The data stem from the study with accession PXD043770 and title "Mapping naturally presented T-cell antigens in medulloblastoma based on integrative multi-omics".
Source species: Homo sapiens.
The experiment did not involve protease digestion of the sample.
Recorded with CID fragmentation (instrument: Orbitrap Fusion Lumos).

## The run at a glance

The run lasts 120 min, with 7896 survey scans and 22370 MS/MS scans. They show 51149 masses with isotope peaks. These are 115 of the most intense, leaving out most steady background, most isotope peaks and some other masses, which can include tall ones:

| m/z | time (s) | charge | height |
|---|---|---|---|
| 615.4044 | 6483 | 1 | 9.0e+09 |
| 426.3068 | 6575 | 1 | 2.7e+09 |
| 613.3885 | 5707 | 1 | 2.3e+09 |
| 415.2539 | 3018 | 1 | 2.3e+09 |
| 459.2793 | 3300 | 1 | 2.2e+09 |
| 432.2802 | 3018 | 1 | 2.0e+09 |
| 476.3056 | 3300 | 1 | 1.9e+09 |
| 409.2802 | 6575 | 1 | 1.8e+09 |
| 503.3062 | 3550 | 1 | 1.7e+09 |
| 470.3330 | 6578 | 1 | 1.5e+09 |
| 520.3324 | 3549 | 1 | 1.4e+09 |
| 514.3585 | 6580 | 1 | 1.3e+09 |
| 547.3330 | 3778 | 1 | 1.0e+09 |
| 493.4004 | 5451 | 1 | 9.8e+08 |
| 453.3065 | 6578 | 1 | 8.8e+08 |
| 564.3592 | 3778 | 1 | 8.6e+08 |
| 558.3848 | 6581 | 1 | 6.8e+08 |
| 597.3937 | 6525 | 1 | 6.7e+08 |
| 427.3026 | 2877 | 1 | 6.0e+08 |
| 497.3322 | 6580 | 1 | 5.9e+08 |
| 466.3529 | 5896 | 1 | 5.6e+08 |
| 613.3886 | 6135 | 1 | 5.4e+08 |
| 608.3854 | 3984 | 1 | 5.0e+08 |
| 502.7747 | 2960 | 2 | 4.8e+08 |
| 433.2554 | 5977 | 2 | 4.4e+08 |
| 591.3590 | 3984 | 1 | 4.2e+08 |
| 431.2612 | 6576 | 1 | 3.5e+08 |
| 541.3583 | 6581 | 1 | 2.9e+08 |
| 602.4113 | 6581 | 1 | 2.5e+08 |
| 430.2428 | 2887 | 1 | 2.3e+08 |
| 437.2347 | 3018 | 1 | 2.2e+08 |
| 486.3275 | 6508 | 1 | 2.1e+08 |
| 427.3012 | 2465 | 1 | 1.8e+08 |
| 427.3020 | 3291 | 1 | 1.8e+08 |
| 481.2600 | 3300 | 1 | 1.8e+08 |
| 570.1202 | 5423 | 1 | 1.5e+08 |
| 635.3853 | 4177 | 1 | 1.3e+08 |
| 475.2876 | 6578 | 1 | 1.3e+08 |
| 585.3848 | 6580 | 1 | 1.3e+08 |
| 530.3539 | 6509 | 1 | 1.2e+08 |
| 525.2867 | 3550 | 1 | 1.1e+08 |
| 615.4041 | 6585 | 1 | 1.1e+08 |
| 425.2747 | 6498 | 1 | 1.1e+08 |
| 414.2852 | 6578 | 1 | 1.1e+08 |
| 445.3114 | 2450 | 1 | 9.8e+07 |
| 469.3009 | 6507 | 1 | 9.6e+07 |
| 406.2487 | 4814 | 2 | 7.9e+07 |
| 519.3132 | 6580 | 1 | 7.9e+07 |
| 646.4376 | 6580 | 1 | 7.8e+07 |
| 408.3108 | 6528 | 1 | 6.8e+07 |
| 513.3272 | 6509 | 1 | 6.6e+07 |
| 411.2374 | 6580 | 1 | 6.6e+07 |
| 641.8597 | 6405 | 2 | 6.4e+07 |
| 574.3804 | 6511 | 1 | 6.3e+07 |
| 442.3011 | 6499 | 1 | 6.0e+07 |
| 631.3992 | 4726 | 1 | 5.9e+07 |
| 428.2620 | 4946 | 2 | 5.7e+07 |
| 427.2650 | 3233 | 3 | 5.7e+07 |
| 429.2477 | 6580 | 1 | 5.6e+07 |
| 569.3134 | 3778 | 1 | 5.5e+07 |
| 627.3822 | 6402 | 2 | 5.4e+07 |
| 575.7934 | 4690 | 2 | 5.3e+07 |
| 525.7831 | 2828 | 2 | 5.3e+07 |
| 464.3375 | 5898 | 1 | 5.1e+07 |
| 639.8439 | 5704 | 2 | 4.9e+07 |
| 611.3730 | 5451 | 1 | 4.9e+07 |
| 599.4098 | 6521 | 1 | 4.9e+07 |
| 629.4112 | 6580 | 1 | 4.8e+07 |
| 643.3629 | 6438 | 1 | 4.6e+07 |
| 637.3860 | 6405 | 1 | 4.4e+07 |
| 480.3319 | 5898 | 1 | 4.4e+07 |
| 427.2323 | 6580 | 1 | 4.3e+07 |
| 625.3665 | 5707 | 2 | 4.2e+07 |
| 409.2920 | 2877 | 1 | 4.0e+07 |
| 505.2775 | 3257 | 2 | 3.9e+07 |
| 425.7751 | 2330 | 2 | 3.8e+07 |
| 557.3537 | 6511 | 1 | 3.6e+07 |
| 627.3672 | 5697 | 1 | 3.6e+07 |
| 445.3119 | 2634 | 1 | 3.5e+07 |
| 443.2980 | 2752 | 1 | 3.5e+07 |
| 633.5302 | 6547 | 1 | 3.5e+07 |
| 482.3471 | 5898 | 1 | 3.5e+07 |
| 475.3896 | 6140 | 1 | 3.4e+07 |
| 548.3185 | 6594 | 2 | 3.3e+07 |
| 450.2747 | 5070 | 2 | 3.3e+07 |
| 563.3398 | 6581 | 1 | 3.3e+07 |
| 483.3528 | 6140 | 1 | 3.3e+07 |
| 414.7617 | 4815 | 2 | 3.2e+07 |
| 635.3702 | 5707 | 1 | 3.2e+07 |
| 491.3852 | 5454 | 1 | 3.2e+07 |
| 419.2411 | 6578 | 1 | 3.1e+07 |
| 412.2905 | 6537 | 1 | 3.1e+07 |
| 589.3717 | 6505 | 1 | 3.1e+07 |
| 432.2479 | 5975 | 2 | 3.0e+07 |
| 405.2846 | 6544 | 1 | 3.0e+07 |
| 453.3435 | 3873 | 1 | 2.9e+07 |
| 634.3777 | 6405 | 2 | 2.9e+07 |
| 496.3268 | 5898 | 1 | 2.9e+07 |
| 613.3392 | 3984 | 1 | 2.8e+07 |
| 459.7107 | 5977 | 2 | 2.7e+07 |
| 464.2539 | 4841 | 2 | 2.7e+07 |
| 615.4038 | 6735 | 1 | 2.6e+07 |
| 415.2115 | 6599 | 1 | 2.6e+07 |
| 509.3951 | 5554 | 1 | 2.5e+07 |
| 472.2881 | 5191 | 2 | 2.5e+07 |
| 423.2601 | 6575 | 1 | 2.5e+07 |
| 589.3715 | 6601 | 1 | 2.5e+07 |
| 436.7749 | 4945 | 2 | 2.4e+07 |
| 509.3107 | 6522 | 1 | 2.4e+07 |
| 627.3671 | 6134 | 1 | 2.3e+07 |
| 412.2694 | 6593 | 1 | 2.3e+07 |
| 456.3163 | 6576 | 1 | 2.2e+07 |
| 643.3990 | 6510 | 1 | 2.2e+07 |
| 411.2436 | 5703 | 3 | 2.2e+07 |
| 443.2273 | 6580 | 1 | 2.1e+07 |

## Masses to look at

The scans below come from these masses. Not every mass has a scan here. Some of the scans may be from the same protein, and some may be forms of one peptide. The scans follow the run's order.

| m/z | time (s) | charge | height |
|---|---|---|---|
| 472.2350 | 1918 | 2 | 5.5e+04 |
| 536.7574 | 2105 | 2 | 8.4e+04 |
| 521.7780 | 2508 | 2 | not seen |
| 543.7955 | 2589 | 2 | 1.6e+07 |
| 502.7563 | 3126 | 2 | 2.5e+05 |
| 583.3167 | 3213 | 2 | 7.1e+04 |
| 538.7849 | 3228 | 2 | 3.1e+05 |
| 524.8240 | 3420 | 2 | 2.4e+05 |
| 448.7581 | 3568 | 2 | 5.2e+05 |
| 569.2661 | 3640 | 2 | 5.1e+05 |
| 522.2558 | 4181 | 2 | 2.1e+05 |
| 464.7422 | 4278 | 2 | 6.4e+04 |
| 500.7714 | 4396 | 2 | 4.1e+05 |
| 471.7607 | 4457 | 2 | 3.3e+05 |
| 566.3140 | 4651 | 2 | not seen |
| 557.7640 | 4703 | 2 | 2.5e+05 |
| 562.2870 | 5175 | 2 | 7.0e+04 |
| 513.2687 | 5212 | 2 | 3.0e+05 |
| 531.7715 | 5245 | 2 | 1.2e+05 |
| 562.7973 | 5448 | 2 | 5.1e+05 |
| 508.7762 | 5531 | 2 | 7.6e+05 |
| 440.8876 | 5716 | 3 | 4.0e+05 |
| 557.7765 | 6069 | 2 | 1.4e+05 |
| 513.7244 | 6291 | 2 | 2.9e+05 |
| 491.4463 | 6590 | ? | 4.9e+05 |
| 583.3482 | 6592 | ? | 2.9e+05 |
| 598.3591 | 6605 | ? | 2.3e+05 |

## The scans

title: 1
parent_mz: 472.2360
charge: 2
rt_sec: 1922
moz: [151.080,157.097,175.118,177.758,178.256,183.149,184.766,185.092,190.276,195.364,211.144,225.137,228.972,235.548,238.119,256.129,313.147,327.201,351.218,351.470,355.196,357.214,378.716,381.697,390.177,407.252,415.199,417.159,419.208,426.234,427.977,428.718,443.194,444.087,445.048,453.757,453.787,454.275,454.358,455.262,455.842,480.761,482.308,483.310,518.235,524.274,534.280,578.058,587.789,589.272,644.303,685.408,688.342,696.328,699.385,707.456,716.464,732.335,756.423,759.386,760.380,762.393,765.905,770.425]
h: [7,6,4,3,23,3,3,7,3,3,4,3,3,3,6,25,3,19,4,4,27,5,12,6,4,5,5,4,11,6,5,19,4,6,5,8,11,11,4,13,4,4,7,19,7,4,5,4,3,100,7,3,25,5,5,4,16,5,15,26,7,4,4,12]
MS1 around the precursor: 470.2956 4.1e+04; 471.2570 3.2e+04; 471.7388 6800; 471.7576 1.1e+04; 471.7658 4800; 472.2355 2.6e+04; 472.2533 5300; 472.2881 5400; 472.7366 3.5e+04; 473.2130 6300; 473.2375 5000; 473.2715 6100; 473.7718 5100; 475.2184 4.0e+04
Identified fragments:
390.177 → y3
518.235 → y4
589.272 → y5
688.342 → y6
428.718 → y8 2+
185.092 → b2
256.129 → b3
355.196 → b4
426.234 → b5
762.393 → b8
381.697 → b8 2+
238.119 → b3-H2O
157.097 → a2
327.201 → a4
Proposed peptide: SPAVAQAHY
Confidence in the match: confident
Source protein: Zinc finger matrin-type protein 3 (ZMAT3, Q9HA38)

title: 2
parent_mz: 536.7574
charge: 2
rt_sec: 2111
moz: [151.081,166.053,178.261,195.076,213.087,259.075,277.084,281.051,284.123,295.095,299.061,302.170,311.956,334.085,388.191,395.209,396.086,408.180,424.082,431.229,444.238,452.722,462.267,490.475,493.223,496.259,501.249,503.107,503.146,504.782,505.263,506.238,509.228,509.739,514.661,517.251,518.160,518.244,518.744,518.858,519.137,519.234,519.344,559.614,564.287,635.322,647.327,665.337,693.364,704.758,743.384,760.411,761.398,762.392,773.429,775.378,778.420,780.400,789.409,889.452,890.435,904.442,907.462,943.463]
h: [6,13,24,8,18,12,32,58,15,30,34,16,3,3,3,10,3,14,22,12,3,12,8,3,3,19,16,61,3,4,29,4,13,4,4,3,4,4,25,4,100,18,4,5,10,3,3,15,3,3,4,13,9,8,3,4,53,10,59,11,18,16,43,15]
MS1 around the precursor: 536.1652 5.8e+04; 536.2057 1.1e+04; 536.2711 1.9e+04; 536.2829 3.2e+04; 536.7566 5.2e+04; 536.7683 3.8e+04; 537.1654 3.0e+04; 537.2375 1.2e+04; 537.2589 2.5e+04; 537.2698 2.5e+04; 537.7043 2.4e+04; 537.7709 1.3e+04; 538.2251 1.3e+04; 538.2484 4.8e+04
Identified fragments:
166.053 → y1
295.095 → y2
408.180 → y3
509.228 → y4
564.287 → b5
665.337 → b6
778.420 → b7
907.462 → b8
277.084 → y2-H2O
647.327 → b6-H2O
760.411 → b7-H2O
761.398 → b7-NH3
889.452 → b8-H2O
890.435 → b8-NH3
Proposed peptide: QAHNLTIEM[+15.9949]
Confidence in the match: confident
Source protein: Uveal autoantigen with coiled-coil domains and ankyrin repeats (UACA, Q9BZF9)
Likely interfering peptide: APDPTESRSL/2 at m/z 536.77, with b3 284.123, y4 462.267, y7 789.409, y8 904.442

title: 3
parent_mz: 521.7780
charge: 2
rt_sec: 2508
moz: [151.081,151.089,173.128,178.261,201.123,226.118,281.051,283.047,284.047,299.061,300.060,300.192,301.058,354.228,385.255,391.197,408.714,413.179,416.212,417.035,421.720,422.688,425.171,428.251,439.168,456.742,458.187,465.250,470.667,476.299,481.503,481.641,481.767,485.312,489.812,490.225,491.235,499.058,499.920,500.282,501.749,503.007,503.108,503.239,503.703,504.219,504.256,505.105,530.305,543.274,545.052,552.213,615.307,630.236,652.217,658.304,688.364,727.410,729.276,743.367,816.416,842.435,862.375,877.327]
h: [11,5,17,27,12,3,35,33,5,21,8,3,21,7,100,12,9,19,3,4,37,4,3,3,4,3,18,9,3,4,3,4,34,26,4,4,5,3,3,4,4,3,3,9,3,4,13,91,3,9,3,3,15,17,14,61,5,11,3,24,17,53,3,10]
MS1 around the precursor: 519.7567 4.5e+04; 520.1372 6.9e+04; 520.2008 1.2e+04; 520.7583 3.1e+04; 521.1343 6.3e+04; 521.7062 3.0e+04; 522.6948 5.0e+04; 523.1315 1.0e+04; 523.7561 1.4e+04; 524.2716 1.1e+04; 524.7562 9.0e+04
Identified fragments:
385.255 → y3
500.282 → y4
615.307 → y5
743.367 → y6
842.435 → y7
421.720 → y7 2+
201.123 → b2
300.192 → b3
428.251 → b4
543.274 → b5
658.304 → b6
173.128 → a2
458.187 → internal VQDD
Proposed peptide: TVVQDDPRL
Confidence in the match: probable
Source protein: Decapping and exoribonuclease protein (DXO, O77932)

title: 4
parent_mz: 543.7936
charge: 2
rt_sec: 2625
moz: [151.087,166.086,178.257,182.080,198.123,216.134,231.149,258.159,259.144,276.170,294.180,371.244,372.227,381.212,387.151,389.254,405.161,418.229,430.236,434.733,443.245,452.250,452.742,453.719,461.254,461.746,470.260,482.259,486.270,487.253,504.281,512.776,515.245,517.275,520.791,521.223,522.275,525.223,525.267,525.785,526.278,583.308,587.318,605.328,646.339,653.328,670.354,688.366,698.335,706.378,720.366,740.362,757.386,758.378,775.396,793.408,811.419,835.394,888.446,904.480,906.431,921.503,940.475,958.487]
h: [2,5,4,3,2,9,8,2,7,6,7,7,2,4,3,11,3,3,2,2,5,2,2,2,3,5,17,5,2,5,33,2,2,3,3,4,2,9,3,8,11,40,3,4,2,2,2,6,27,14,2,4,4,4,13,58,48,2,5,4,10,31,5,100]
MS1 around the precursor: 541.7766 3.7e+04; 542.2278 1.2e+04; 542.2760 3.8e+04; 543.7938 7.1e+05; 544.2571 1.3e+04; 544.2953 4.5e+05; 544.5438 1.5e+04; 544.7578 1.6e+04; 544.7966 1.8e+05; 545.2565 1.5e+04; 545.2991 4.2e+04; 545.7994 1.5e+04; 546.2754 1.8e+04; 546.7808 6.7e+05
Identified fragments:
166.086 → y1
294.180 → y2
381.212 → y3
482.259 → y4
583.308 → y5
698.335 → y6
811.419 → y7
958.487 → y8
276.170 → b2
389.254 → b3
504.281 → b4
605.328 → b5
706.378 → b6
793.408 → b7
921.503 → b8
461.254 → b8 2+
940.475 → y8-H2O
258.159 → b2-H2O
259.144 → b2-NH3
371.244 → b3-H2O
372.227 → b3-NH3
486.270 → b4-H2O
487.253 → b4-NH3
587.318 → b5-H2O
688.366 → b6-H2O
775.396 → b7-H2O
904.480 → b8-NH3
452.250 → b8-H2O 2+
452.742 → b8-NH3 2+
198.123 → internal SK-H2O
216.134 → internal SK
405.161 → internal DTTS
418.229 → internal TTSK
Proposed peptide: KFIDTTSKF
Confidence in the match: confident
Source protein: Large ribosomal subunit protein uL3 (RPL3, P39023) (or a close relative)

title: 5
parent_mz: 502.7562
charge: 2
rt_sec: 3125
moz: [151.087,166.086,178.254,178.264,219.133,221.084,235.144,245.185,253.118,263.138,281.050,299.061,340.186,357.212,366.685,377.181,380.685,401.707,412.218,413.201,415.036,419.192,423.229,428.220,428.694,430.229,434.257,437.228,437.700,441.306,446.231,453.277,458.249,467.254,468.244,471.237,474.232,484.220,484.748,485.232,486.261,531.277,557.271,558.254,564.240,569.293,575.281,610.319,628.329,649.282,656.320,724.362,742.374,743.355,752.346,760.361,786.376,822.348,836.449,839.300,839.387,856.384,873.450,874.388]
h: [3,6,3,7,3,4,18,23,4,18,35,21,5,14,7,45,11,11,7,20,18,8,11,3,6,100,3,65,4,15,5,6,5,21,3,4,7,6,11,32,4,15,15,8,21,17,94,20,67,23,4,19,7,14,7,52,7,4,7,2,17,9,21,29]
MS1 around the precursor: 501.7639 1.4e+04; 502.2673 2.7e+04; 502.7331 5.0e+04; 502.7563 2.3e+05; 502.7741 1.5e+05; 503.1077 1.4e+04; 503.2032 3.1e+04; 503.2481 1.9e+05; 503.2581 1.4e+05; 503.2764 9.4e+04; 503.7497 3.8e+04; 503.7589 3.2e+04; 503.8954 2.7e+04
Identified fragments:
219.133 → y2
430.229 → y4
531.277 → y5
628.329 → y6
742.374 → y7
263.138 → b2
377.181 → b3
474.232 → b4
575.281 → b5
786.376 → b7
412.218 → y4-H2O
413.201 → y4-NH3
610.319 → y6-H2O
724.362 → y7-H2O
557.271 → b5-H2O
558.254 → b5-NH3
856.384 → b8-NH3
235.144 → a2
Proposed peptide: VYNPTPNSL
Confidence in the match: confident
Source protein: Collagen alpha-1(XII) chain (COL12A1, Q99715)
Likely interfering peptide: APEEHPVLL/2 at m/z 502.77, with y2 245.185, y4 441.306, b5 564.240, b7 760.361, y7 836.449, b8 873.450

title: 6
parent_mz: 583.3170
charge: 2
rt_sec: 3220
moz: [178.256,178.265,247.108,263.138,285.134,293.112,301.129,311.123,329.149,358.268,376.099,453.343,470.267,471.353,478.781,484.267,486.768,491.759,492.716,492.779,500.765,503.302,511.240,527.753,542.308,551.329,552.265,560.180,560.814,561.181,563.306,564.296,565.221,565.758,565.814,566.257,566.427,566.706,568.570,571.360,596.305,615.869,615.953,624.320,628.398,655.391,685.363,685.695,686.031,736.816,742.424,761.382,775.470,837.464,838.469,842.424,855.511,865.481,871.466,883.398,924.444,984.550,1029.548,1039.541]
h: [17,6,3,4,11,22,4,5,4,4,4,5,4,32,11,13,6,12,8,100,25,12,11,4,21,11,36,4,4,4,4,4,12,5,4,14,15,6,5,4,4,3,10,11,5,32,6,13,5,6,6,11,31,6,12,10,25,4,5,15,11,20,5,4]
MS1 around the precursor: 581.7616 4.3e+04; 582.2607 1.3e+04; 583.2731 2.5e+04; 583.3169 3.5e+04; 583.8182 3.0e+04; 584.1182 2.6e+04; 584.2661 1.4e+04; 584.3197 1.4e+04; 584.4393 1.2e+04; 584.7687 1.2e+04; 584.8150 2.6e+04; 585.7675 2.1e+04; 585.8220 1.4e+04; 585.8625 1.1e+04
Identified fragments:
311.123 → y2
511.240 → y4
624.320 → y5
761.382 → y6
924.444 → y7
542.308 → b4
655.391 → b5
742.424 → b6
855.511 → b7
984.550 → b8
492.779 → b8 2+
293.112 → y2-H2O
484.267 → b8-NH3 2+
301.129 → internal YH
Proposed peptide: KIYHISLEY
Confidence in the match: confident
Source protein: mRNA (2'-O-methyladenosine-N(6)-)-methyltransferase (PCIF1, Q9H4Z3)

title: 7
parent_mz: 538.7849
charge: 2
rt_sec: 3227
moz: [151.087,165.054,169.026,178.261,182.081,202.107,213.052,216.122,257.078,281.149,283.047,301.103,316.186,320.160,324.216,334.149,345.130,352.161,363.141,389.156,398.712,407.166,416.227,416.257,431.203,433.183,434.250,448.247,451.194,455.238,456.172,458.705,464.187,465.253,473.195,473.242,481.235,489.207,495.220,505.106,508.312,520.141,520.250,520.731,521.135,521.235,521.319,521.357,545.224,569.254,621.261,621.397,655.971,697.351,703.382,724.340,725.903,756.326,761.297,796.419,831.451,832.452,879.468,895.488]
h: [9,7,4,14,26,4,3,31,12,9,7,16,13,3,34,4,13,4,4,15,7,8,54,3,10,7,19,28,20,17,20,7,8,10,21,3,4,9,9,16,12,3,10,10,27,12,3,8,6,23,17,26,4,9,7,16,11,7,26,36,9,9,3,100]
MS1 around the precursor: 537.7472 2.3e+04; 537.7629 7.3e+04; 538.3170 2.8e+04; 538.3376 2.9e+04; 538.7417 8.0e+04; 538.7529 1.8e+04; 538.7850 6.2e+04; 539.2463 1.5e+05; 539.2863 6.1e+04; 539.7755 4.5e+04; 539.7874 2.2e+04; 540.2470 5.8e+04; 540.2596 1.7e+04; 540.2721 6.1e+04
Identified fragments:
182.081 → y1
281.149 → y2
508.312 → y4
621.397 → y5
456.172 → b4
569.254 → b5
697.351 → b6
796.419 → b7
398.712 → b7 2+
895.488 → b8
448.247 → b8 2+
Proposed peptide: DPNEIKVVY
Confidence in the match: confident
Source protein: Large ribosomal subunit protein uL11 (RPL12, P30050)
Likely interfering peptide: DVHGPDWHL/2 at m/z 538.25, with b3 352.161, y3 455.238, b6 621.261, y6 724.340

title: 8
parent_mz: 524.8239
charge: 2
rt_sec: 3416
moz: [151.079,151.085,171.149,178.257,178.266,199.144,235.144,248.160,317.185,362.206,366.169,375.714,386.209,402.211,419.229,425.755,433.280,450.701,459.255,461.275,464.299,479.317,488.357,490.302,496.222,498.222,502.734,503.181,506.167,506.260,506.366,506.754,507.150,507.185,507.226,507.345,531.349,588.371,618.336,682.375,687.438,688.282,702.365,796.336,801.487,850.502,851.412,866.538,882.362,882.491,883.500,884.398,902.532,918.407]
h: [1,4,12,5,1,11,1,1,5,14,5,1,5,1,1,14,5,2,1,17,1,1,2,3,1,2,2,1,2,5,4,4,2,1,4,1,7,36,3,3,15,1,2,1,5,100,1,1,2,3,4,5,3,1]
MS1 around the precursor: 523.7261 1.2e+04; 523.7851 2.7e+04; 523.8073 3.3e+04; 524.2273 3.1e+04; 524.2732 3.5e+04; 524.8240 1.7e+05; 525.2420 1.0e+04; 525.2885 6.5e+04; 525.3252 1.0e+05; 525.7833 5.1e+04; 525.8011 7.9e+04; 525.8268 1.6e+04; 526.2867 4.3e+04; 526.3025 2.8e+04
Identified fragments:
248.160 → y2
531.349 → y5
588.371 → y6
687.438 → y7
850.502 → y8
425.755 → y8 2+
199.144 → b2
362.206 → b3
461.275 → b4
801.487 → b8
902.532 → b9
171.149 → a2
433.280 → a4
419.229 → internal VYVG
Proposed peptide: VVYVGGILTK
Confidence in the match: confident
Source protein: 2-hydroxyacylsphingosine 1-beta-galactosyltransferase (UGT8, Q16880)

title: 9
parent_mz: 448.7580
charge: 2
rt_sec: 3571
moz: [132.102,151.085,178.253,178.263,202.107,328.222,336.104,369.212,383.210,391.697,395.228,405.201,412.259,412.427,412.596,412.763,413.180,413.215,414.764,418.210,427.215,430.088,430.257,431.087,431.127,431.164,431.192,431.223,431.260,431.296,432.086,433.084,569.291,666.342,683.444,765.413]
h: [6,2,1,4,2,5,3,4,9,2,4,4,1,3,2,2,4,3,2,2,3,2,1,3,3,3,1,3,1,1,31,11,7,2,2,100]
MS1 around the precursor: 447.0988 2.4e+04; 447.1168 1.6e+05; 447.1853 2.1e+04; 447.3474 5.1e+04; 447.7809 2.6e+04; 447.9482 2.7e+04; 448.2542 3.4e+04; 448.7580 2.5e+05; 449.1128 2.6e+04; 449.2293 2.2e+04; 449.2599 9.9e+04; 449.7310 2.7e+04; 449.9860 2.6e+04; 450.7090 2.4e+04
Identified fragments:
132.102 → y1
328.222 → y3
569.291 → b6
666.342 → b7
765.413 → b8
Proposed peptide: LPAASEPVI
Confidence in the match: possible
Other contenders: LSPPSSPVI [unlikely]
The evidence is split between these peptides.
Source protein: Reticulon-4 (RTN4, Q9NQC3), if the peptide is right

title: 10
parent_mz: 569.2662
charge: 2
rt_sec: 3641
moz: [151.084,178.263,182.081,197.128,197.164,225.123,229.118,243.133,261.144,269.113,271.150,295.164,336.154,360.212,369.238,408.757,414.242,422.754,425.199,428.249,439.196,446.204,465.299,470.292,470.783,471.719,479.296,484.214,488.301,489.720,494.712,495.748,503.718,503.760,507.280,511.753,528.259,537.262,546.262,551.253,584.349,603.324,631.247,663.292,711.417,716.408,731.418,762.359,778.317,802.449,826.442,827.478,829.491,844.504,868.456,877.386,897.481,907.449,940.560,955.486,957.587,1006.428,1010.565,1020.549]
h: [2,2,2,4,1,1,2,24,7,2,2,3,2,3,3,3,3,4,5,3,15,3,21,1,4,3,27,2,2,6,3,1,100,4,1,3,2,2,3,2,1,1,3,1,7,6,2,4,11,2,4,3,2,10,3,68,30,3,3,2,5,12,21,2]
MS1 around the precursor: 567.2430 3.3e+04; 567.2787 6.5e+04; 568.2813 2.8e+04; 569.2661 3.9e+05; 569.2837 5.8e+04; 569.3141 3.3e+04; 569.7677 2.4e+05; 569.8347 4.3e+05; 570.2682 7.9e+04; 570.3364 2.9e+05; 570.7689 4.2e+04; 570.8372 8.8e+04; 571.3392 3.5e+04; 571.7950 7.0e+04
Identified fragments:
261.144 → y2
360.212 → y3
507.280 → y4
511.753 → y8 2+
484.214 → b4
631.247 → b5
778.317 → b6
877.386 → b7
439.196 → b7 2+
1006.428 → b8
503.718 → b8 2+
243.133 → y2-H2O
494.712 → b8-H2O 2+
537.262 → precursor-CH4SO 2+
229.118 → internal VE
663.292 → internal PDRM[+15.9949]F
762.359 → internal PDRM[+15.9949]FV
Proposed peptide: DPDRM[+15.9949]FVEL
Confidence in the match: confident
Source protein: DDB1- and CUL4-associated factor 1 (DCAF1, Q9Y4B6)
Likely interfering peptide: KIADRFLLY/2 at m/z 569.83, with y1 182.081, y2 295.164, b4 428.249, b5 584.349, y5 711.417, b6 731.418, y6 826.442, b7 844.504, y7 897.481, b8 957.587, y8 1010.565

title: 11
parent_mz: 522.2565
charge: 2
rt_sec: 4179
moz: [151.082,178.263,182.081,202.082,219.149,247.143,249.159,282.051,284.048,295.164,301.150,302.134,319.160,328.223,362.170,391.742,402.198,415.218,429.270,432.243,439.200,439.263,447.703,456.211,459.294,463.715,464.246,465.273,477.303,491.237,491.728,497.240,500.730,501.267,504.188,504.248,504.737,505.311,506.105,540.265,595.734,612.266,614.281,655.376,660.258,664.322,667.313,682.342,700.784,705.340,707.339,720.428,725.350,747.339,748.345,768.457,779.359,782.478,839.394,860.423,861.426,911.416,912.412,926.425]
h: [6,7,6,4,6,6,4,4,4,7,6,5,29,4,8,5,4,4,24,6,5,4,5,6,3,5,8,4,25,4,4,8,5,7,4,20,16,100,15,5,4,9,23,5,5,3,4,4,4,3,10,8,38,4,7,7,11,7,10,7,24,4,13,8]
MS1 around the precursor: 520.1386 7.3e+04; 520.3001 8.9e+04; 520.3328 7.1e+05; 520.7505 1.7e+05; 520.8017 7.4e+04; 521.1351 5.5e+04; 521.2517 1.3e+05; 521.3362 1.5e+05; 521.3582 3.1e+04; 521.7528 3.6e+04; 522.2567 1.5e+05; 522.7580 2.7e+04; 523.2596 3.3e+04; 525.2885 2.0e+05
Identified fragments:
319.160 → y3
432.243 → y4
682.342 → y6
247.143 → b2
362.170 → b3
612.266 → b5
725.350 → b6
839.394 → b7
926.425 → b8
301.150 → y3-H2O
302.134 → y3-NH3
415.218 → y4-NH3
501.267 → y5-H2O
664.322 → y6-H2O
779.359 → y7-H2O
707.339 → b6-H2O
219.149 → a2
402.198 → internal SINS
Proposed peptide: VFDYSINSV
Confidence in the match: confident
Source protein: Nucleolar protein 11 (NOL11, Q9H8H0)

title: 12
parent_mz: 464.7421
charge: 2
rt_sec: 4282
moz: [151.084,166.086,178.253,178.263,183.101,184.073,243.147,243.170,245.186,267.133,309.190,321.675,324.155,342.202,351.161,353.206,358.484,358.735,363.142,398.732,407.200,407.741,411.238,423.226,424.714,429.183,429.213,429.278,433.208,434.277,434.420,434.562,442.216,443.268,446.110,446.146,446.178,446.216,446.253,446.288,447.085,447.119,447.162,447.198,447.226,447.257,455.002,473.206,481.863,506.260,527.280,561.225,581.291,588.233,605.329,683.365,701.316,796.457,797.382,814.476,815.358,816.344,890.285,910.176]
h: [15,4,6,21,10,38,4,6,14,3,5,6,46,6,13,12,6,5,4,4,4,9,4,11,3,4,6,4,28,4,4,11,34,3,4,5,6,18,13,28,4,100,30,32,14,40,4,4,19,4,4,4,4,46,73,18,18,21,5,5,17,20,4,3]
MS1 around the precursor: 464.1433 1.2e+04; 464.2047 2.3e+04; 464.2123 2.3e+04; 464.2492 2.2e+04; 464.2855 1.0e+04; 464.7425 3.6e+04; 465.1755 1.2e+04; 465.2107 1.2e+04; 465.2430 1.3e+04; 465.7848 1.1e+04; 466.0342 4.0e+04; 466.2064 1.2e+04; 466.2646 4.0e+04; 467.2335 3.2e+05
Identified fragments:
166.086 → y1
267.133 → y2
324.155 → y3
423.226 → y4
581.291 → y6
506.260 → b5
605.329 → b6
Proposed peptide: AYLSAVGTF
Confidence in the match: confident
Source protein: Multidrug resistance-associated protein 1 (ABCC1, P33527)

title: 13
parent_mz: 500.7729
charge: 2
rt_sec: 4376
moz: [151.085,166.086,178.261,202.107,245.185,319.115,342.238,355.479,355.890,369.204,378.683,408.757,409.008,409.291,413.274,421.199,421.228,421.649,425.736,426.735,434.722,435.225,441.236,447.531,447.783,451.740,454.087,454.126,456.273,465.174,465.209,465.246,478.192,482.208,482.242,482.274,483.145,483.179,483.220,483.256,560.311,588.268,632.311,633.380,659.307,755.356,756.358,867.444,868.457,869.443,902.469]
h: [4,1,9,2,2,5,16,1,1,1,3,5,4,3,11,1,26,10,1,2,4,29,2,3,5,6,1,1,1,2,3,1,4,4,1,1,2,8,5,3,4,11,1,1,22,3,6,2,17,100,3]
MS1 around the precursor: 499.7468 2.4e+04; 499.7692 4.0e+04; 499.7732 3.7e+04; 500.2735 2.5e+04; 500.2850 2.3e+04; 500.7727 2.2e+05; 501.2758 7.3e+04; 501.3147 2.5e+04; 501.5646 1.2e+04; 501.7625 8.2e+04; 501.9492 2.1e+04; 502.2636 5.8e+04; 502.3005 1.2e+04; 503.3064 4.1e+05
Identified fragments:
245.185 → y2
342.238 → y3
413.274 → y4
560.311 → y5
441.236 → b4
588.268 → b5
659.307 → b6
756.358 → b7
869.443 → b8
Proposed peptide: TPEIM[+15.9949]APIL
Confidence in the match: confident
Source protein: Proteasomal ubiquitin receptor ADRM1 (ADRM1, Q16186)

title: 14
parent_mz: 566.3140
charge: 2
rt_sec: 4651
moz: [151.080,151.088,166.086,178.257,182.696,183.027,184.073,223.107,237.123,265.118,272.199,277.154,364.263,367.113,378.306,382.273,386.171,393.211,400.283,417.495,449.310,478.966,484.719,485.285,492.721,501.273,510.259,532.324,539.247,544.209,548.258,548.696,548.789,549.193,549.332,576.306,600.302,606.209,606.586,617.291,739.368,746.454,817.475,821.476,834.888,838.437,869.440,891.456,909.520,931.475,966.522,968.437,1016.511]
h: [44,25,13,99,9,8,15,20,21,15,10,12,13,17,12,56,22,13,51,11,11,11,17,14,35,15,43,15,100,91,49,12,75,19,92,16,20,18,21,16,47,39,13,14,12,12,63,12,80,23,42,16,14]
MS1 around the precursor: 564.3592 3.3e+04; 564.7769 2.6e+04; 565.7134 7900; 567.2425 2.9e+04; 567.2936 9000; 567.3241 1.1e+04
Identified fragments:
166.086 → y1
223.107 → y2
386.171 → y3
600.302 → y5
532.324 → b4
746.454 → b6
909.520 → b7
Proposed peptide: RYLVTLYGF
Confidence in the match: confident
Source protein: Tenascin-X (TNXB, P22105)

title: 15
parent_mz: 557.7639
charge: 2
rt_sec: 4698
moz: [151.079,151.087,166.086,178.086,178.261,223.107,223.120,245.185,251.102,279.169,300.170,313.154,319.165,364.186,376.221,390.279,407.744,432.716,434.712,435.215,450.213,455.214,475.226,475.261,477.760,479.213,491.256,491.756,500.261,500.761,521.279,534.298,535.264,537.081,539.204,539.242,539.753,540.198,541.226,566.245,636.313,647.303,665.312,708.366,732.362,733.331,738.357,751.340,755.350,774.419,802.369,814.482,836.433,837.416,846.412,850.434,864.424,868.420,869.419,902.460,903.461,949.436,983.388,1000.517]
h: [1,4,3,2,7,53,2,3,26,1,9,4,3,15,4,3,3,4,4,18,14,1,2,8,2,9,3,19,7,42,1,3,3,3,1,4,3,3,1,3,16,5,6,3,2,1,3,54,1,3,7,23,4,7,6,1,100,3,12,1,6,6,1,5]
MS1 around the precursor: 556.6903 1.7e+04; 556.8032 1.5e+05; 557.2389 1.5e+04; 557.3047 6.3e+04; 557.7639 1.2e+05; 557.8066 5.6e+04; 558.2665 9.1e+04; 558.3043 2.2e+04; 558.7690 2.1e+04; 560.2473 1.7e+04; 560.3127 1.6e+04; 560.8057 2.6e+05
Identified fragments:
166.086 → y1
313.154 → y2
450.213 → y3
636.313 → y5
751.340 → y6
864.424 → y7
432.716 → y7 2+
251.102 → b2
364.186 → b3
479.213 → b4
566.245 → b5
665.312 → b6
802.369 → b7
949.436 → b8
475.226 → b8 2+
733.331 → y6-H2O
846.412 → y7-H2O
647.303 → b6-H2O
223.107 → a2
Proposed peptide: SYLDSVHFF
Confidence in the match: confident
Source protein: Histone acetyltransferase p300 (EP300, Q09472)

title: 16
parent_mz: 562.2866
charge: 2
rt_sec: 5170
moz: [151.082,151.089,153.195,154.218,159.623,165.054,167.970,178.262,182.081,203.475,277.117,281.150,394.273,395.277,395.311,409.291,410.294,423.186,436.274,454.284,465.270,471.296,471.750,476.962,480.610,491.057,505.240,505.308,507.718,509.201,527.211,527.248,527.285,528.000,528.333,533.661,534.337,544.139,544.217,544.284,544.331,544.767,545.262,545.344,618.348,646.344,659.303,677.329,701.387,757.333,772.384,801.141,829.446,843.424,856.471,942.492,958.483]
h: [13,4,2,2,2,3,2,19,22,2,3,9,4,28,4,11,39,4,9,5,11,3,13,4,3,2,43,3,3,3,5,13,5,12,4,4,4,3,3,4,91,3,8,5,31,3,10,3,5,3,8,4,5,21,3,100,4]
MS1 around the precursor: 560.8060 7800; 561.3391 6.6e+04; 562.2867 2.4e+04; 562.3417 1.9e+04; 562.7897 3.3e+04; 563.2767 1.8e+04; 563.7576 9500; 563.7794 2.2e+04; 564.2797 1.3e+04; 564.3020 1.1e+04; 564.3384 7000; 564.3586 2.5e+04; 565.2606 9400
Identified fragments:
182.081 → y1
281.150 → y2
465.270 → y4
659.303 → b6
772.384 → b7
843.424 → b8
942.492 → b9
958.483 → y9-H2O
Proposed peptide: FPDEGILAVY
Confidence in the match: probable
Source protein: Activating molecule in BECN1-regulated autophagy protein 1 (AMBRA1, Q9C0C7)

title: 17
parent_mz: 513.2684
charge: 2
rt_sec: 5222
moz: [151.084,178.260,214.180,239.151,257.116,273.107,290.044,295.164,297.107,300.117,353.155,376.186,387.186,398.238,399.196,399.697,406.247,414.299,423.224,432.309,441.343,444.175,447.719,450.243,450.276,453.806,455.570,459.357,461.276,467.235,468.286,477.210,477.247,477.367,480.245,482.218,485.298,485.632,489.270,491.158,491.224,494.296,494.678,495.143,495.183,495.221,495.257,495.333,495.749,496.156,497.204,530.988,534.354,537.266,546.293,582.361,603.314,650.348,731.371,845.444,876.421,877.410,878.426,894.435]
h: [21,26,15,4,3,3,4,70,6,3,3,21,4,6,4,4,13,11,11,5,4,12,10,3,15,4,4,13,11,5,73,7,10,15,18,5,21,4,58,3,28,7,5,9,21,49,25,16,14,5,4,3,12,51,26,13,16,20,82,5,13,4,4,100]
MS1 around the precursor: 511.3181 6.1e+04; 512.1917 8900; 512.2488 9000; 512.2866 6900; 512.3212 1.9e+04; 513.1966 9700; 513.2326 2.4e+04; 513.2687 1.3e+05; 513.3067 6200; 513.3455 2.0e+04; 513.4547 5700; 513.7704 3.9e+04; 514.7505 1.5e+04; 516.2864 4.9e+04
Identified fragments:
295.164 → y2
423.224 → y3
480.245 → y4
537.266 → y5
650.348 → y6
376.186 → b3
489.270 → b4
546.293 → b5
603.314 → b6
731.371 → b7
894.435 → b8
876.421 → b8-H2O
877.410 → b8-NH3
461.276 → a4
Proposed peptide: LFDLGGQYL
Confidence in the match: confident
Source protein: Poly(U)-binding-splicing factor PUF60 (PUF60, Q9UHX1)

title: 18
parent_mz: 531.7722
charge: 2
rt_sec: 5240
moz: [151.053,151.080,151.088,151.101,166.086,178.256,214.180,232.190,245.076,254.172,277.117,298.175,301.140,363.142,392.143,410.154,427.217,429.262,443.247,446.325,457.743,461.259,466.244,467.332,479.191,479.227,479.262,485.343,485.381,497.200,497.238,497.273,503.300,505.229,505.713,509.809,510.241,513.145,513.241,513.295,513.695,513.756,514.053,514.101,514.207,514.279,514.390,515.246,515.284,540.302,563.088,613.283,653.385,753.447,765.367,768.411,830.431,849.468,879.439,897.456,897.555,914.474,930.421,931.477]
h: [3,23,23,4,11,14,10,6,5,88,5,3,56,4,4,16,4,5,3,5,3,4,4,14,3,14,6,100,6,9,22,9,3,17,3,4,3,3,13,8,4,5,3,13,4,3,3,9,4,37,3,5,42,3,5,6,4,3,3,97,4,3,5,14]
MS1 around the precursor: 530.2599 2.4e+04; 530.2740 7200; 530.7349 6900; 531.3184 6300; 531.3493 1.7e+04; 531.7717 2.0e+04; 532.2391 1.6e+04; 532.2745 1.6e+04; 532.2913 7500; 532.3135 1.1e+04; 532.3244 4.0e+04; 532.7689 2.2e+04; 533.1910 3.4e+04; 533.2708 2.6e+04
Identified fragments:
166.086 → y1
410.154 → y3
765.367 → y6
298.175 → b3
427.217 → b4
540.302 → b5
653.385 → b6
768.411 → b7
897.456 → b8
277.117 → y2-H2O
392.143 → y3-H2O
505.229 → y4-H2O
879.439 → b8-H2O
Proposed peptide: SPIEIIDEF
Confidence in the match: confident
Source protein: Reticulon-4 (RTN4, Q9NQC3)

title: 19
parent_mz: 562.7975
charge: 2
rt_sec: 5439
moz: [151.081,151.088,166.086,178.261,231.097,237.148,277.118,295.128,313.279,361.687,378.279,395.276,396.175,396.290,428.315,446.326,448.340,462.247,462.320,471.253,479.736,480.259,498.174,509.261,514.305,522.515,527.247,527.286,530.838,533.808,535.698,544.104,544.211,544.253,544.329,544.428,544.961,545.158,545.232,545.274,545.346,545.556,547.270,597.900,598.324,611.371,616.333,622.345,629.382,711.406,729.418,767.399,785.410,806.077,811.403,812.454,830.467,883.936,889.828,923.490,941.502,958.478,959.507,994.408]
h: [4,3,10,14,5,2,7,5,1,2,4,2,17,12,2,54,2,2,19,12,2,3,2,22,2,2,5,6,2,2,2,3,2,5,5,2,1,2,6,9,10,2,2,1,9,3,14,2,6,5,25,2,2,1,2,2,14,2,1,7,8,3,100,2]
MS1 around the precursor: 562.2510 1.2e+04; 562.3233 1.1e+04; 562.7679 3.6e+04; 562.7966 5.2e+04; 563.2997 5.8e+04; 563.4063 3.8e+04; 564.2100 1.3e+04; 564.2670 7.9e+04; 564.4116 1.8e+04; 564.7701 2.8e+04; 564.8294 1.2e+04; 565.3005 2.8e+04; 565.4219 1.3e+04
Identified fragments:
166.086 → y1
295.128 → y2
396.175 → y3
509.261 → y4
622.345 → y5
785.410 → y6
616.333 → b5
729.418 → b6
830.467 → b7
959.507 → b8
277.118 → y2-H2O
767.399 → y6-H2O
598.324 → b5-H2O
711.406 → b6-H2O
812.454 → b7-H2O
941.502 → b8-H2O
231.097 → internal TE
Proposed peptide: EPIYIITEF
Confidence in the match: confident
Source protein: Tyrosine-protein kinase HCK (HCK, P08631)

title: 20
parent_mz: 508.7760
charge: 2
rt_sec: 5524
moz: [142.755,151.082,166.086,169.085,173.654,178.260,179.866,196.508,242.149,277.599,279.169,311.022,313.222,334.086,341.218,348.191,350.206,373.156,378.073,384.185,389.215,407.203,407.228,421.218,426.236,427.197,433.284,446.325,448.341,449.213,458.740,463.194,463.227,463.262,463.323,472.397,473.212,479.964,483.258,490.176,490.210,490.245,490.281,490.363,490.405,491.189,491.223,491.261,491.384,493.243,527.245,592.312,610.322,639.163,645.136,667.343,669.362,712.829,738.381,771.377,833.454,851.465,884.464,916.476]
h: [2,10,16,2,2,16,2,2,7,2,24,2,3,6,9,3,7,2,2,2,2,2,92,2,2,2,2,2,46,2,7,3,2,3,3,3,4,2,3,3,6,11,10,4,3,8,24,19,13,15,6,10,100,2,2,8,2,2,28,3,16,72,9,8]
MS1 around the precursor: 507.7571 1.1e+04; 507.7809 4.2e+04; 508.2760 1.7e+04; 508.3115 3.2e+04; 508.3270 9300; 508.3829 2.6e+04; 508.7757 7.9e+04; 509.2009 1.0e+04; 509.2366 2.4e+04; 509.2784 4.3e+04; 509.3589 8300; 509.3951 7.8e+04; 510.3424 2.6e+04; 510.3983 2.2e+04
Identified fragments:
166.086 → y1
279.169 → y2
350.206 → y3
407.228 → y4
669.362 → y6
348.191 → b3
610.322 → b5
667.343 → b6
738.381 → b7
851.465 → b8
389.215 → y4-H2O
493.243 → b4-H2O
592.312 → b5-H2O
833.454 → b8-H2O
242.149 → internal GAL
341.218 → internal VGAL
Proposed peptide: VFTYVGALF
Confidence in the match: confident
Source protein: Reticulon-4 (RTN4, Q9NQC3)

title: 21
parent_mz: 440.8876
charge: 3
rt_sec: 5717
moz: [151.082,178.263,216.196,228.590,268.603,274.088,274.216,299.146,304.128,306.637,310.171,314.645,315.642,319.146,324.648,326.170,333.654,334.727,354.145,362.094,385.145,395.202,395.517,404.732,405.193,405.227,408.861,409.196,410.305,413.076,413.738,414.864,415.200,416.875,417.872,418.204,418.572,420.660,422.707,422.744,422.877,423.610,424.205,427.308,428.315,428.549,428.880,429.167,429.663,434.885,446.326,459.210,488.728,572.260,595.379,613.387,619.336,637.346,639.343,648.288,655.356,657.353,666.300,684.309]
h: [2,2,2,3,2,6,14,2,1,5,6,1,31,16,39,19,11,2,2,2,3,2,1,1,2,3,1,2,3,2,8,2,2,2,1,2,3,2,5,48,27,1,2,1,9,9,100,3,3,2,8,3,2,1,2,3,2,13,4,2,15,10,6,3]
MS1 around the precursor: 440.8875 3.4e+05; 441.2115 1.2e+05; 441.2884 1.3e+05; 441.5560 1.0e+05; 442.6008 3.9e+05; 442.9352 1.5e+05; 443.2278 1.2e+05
Identified fragments: no ion series assigned
Proposed peptide: no peptide assigned

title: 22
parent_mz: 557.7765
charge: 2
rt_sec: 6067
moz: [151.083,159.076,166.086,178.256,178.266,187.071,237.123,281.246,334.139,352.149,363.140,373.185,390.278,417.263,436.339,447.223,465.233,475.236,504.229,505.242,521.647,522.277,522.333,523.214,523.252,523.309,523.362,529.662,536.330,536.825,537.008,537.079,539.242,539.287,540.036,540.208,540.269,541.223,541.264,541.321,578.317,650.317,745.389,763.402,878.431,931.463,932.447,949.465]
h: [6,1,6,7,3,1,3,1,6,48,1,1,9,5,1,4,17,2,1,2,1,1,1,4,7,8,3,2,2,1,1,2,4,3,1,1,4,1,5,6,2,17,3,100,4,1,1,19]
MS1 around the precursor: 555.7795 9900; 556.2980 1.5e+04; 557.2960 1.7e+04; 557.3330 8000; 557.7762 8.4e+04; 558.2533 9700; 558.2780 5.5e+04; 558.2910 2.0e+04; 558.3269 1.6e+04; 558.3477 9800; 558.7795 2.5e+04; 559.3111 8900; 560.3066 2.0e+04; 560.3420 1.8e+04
Identified fragments:
166.086 → y1
237.123 → y2
352.149 → y3
465.233 → y4
578.317 → y5
650.317 → b5
763.402 → b6
878.431 → b7
949.465 → b8
334.139 → y3-H2O
447.223 → y4-H2O
745.389 → b6-H2O
931.463 → b8-H2O
159.076 → internal DA-CO
187.071 → internal DA
Proposed peptide: EYPFILDAF
Confidence in the match: confident
Source protein: Exosome RNA helicase MTR4 (MTREX, P42285)

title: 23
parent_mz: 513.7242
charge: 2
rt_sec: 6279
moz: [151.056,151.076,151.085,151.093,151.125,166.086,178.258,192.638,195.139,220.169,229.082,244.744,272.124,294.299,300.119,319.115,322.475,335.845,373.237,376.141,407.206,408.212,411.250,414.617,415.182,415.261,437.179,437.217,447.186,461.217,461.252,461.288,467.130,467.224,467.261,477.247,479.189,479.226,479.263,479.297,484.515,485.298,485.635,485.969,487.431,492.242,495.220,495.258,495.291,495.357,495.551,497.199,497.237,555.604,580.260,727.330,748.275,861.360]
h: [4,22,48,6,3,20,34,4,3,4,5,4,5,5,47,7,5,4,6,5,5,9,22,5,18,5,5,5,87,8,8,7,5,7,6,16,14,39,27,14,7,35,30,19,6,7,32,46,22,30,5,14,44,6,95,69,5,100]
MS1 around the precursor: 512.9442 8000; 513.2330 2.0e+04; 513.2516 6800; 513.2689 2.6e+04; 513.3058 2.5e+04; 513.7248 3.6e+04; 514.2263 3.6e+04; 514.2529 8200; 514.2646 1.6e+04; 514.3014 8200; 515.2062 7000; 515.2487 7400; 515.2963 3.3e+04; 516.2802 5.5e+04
Identified fragments:
166.086 → y1
408.212 → y3
580.260 → y5
727.330 → y6
229.082 → b2
300.119 → b3
447.186 → b4
748.275 → b7
861.360 → b8
272.124 → a3
415.182 → internal GDEL
Proposed peptide: [+42.0106]-ADAFGDELF
Confidence in the match: confident
Source protein: Exosome RNA helicase MTR4 (MTREX, P42285)

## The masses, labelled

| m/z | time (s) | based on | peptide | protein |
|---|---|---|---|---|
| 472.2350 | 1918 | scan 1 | SPAVAQAHY | ZMAT3 |
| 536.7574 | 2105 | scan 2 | QAHNLTIEM[+15.9949] | UACA |
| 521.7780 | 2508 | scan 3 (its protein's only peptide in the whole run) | TVVQDDPRL | DXO (rests on one peptide) |
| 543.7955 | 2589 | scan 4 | KFIDTTSKF | RPL3 (or a close relative) |
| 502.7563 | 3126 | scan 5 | VYNPTPNSL | COL12A1 |
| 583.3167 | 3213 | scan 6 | KIYHISLEY | PCIF1 |
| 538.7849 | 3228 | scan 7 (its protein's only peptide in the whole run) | DPNEIKVVY | RPL12 (rests on one peptide) |
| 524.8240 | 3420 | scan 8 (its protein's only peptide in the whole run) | VVYVGGILTK | UGT8 (rests on one peptide) |
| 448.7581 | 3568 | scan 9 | LPAASEPVI (uncertain) | RTN4, if the peptide is right |
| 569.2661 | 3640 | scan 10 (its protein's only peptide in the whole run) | DPDRM[+15.9949]FVEL | DCAF1 (rests on one peptide) |
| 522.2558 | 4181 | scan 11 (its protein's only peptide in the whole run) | VFDYSINSV | NOL11 (rests on one peptide) |
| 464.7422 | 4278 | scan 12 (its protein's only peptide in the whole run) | AYLSAVGTF | ABCC1 (rests on one peptide) |
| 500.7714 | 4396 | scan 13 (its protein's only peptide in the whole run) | TPEIM[+15.9949]APIL | ADRM1 (rests on one peptide) |
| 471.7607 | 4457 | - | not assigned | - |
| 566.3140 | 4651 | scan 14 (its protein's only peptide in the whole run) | RYLVTLYGF | TNXB (rests on one peptide) |
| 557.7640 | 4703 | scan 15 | SYLDSVHFF | EP300 |
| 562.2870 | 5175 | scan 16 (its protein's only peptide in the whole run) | FPDEGILAVY | AMBRA1 (rests on one peptide) |
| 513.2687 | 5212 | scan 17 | LFDLGGQYL | PUF60 |
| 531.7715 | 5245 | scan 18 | SPIEIIDEF | RTN4 |
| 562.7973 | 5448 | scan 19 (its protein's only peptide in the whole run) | EPIYIITEF | HCK (rests on one peptide) |
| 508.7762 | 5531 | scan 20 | VFTYVGALF | RTN4 |
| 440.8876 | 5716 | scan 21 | not assigned | - |
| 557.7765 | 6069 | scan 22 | EYPFILDAF | MTREX |
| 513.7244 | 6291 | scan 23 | [+42.0106]-ADAFGDELF | MTREX |
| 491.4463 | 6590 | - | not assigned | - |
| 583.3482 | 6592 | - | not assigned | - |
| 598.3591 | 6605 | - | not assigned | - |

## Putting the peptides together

- Scans 18 and 20: 2 peptides of Reticulon-4 (RTN4, Q9NQC3). These scans cover residues 863-871 and 1127-1135 of its 1192 residues. Scan 9 may belong here too.
- Scans 22 and 23: 2 peptides of Exosome RNA helicase MTR4 (MTREX, P42285). These scans cover residues 2-10 and 135-143 of its 1042 residues.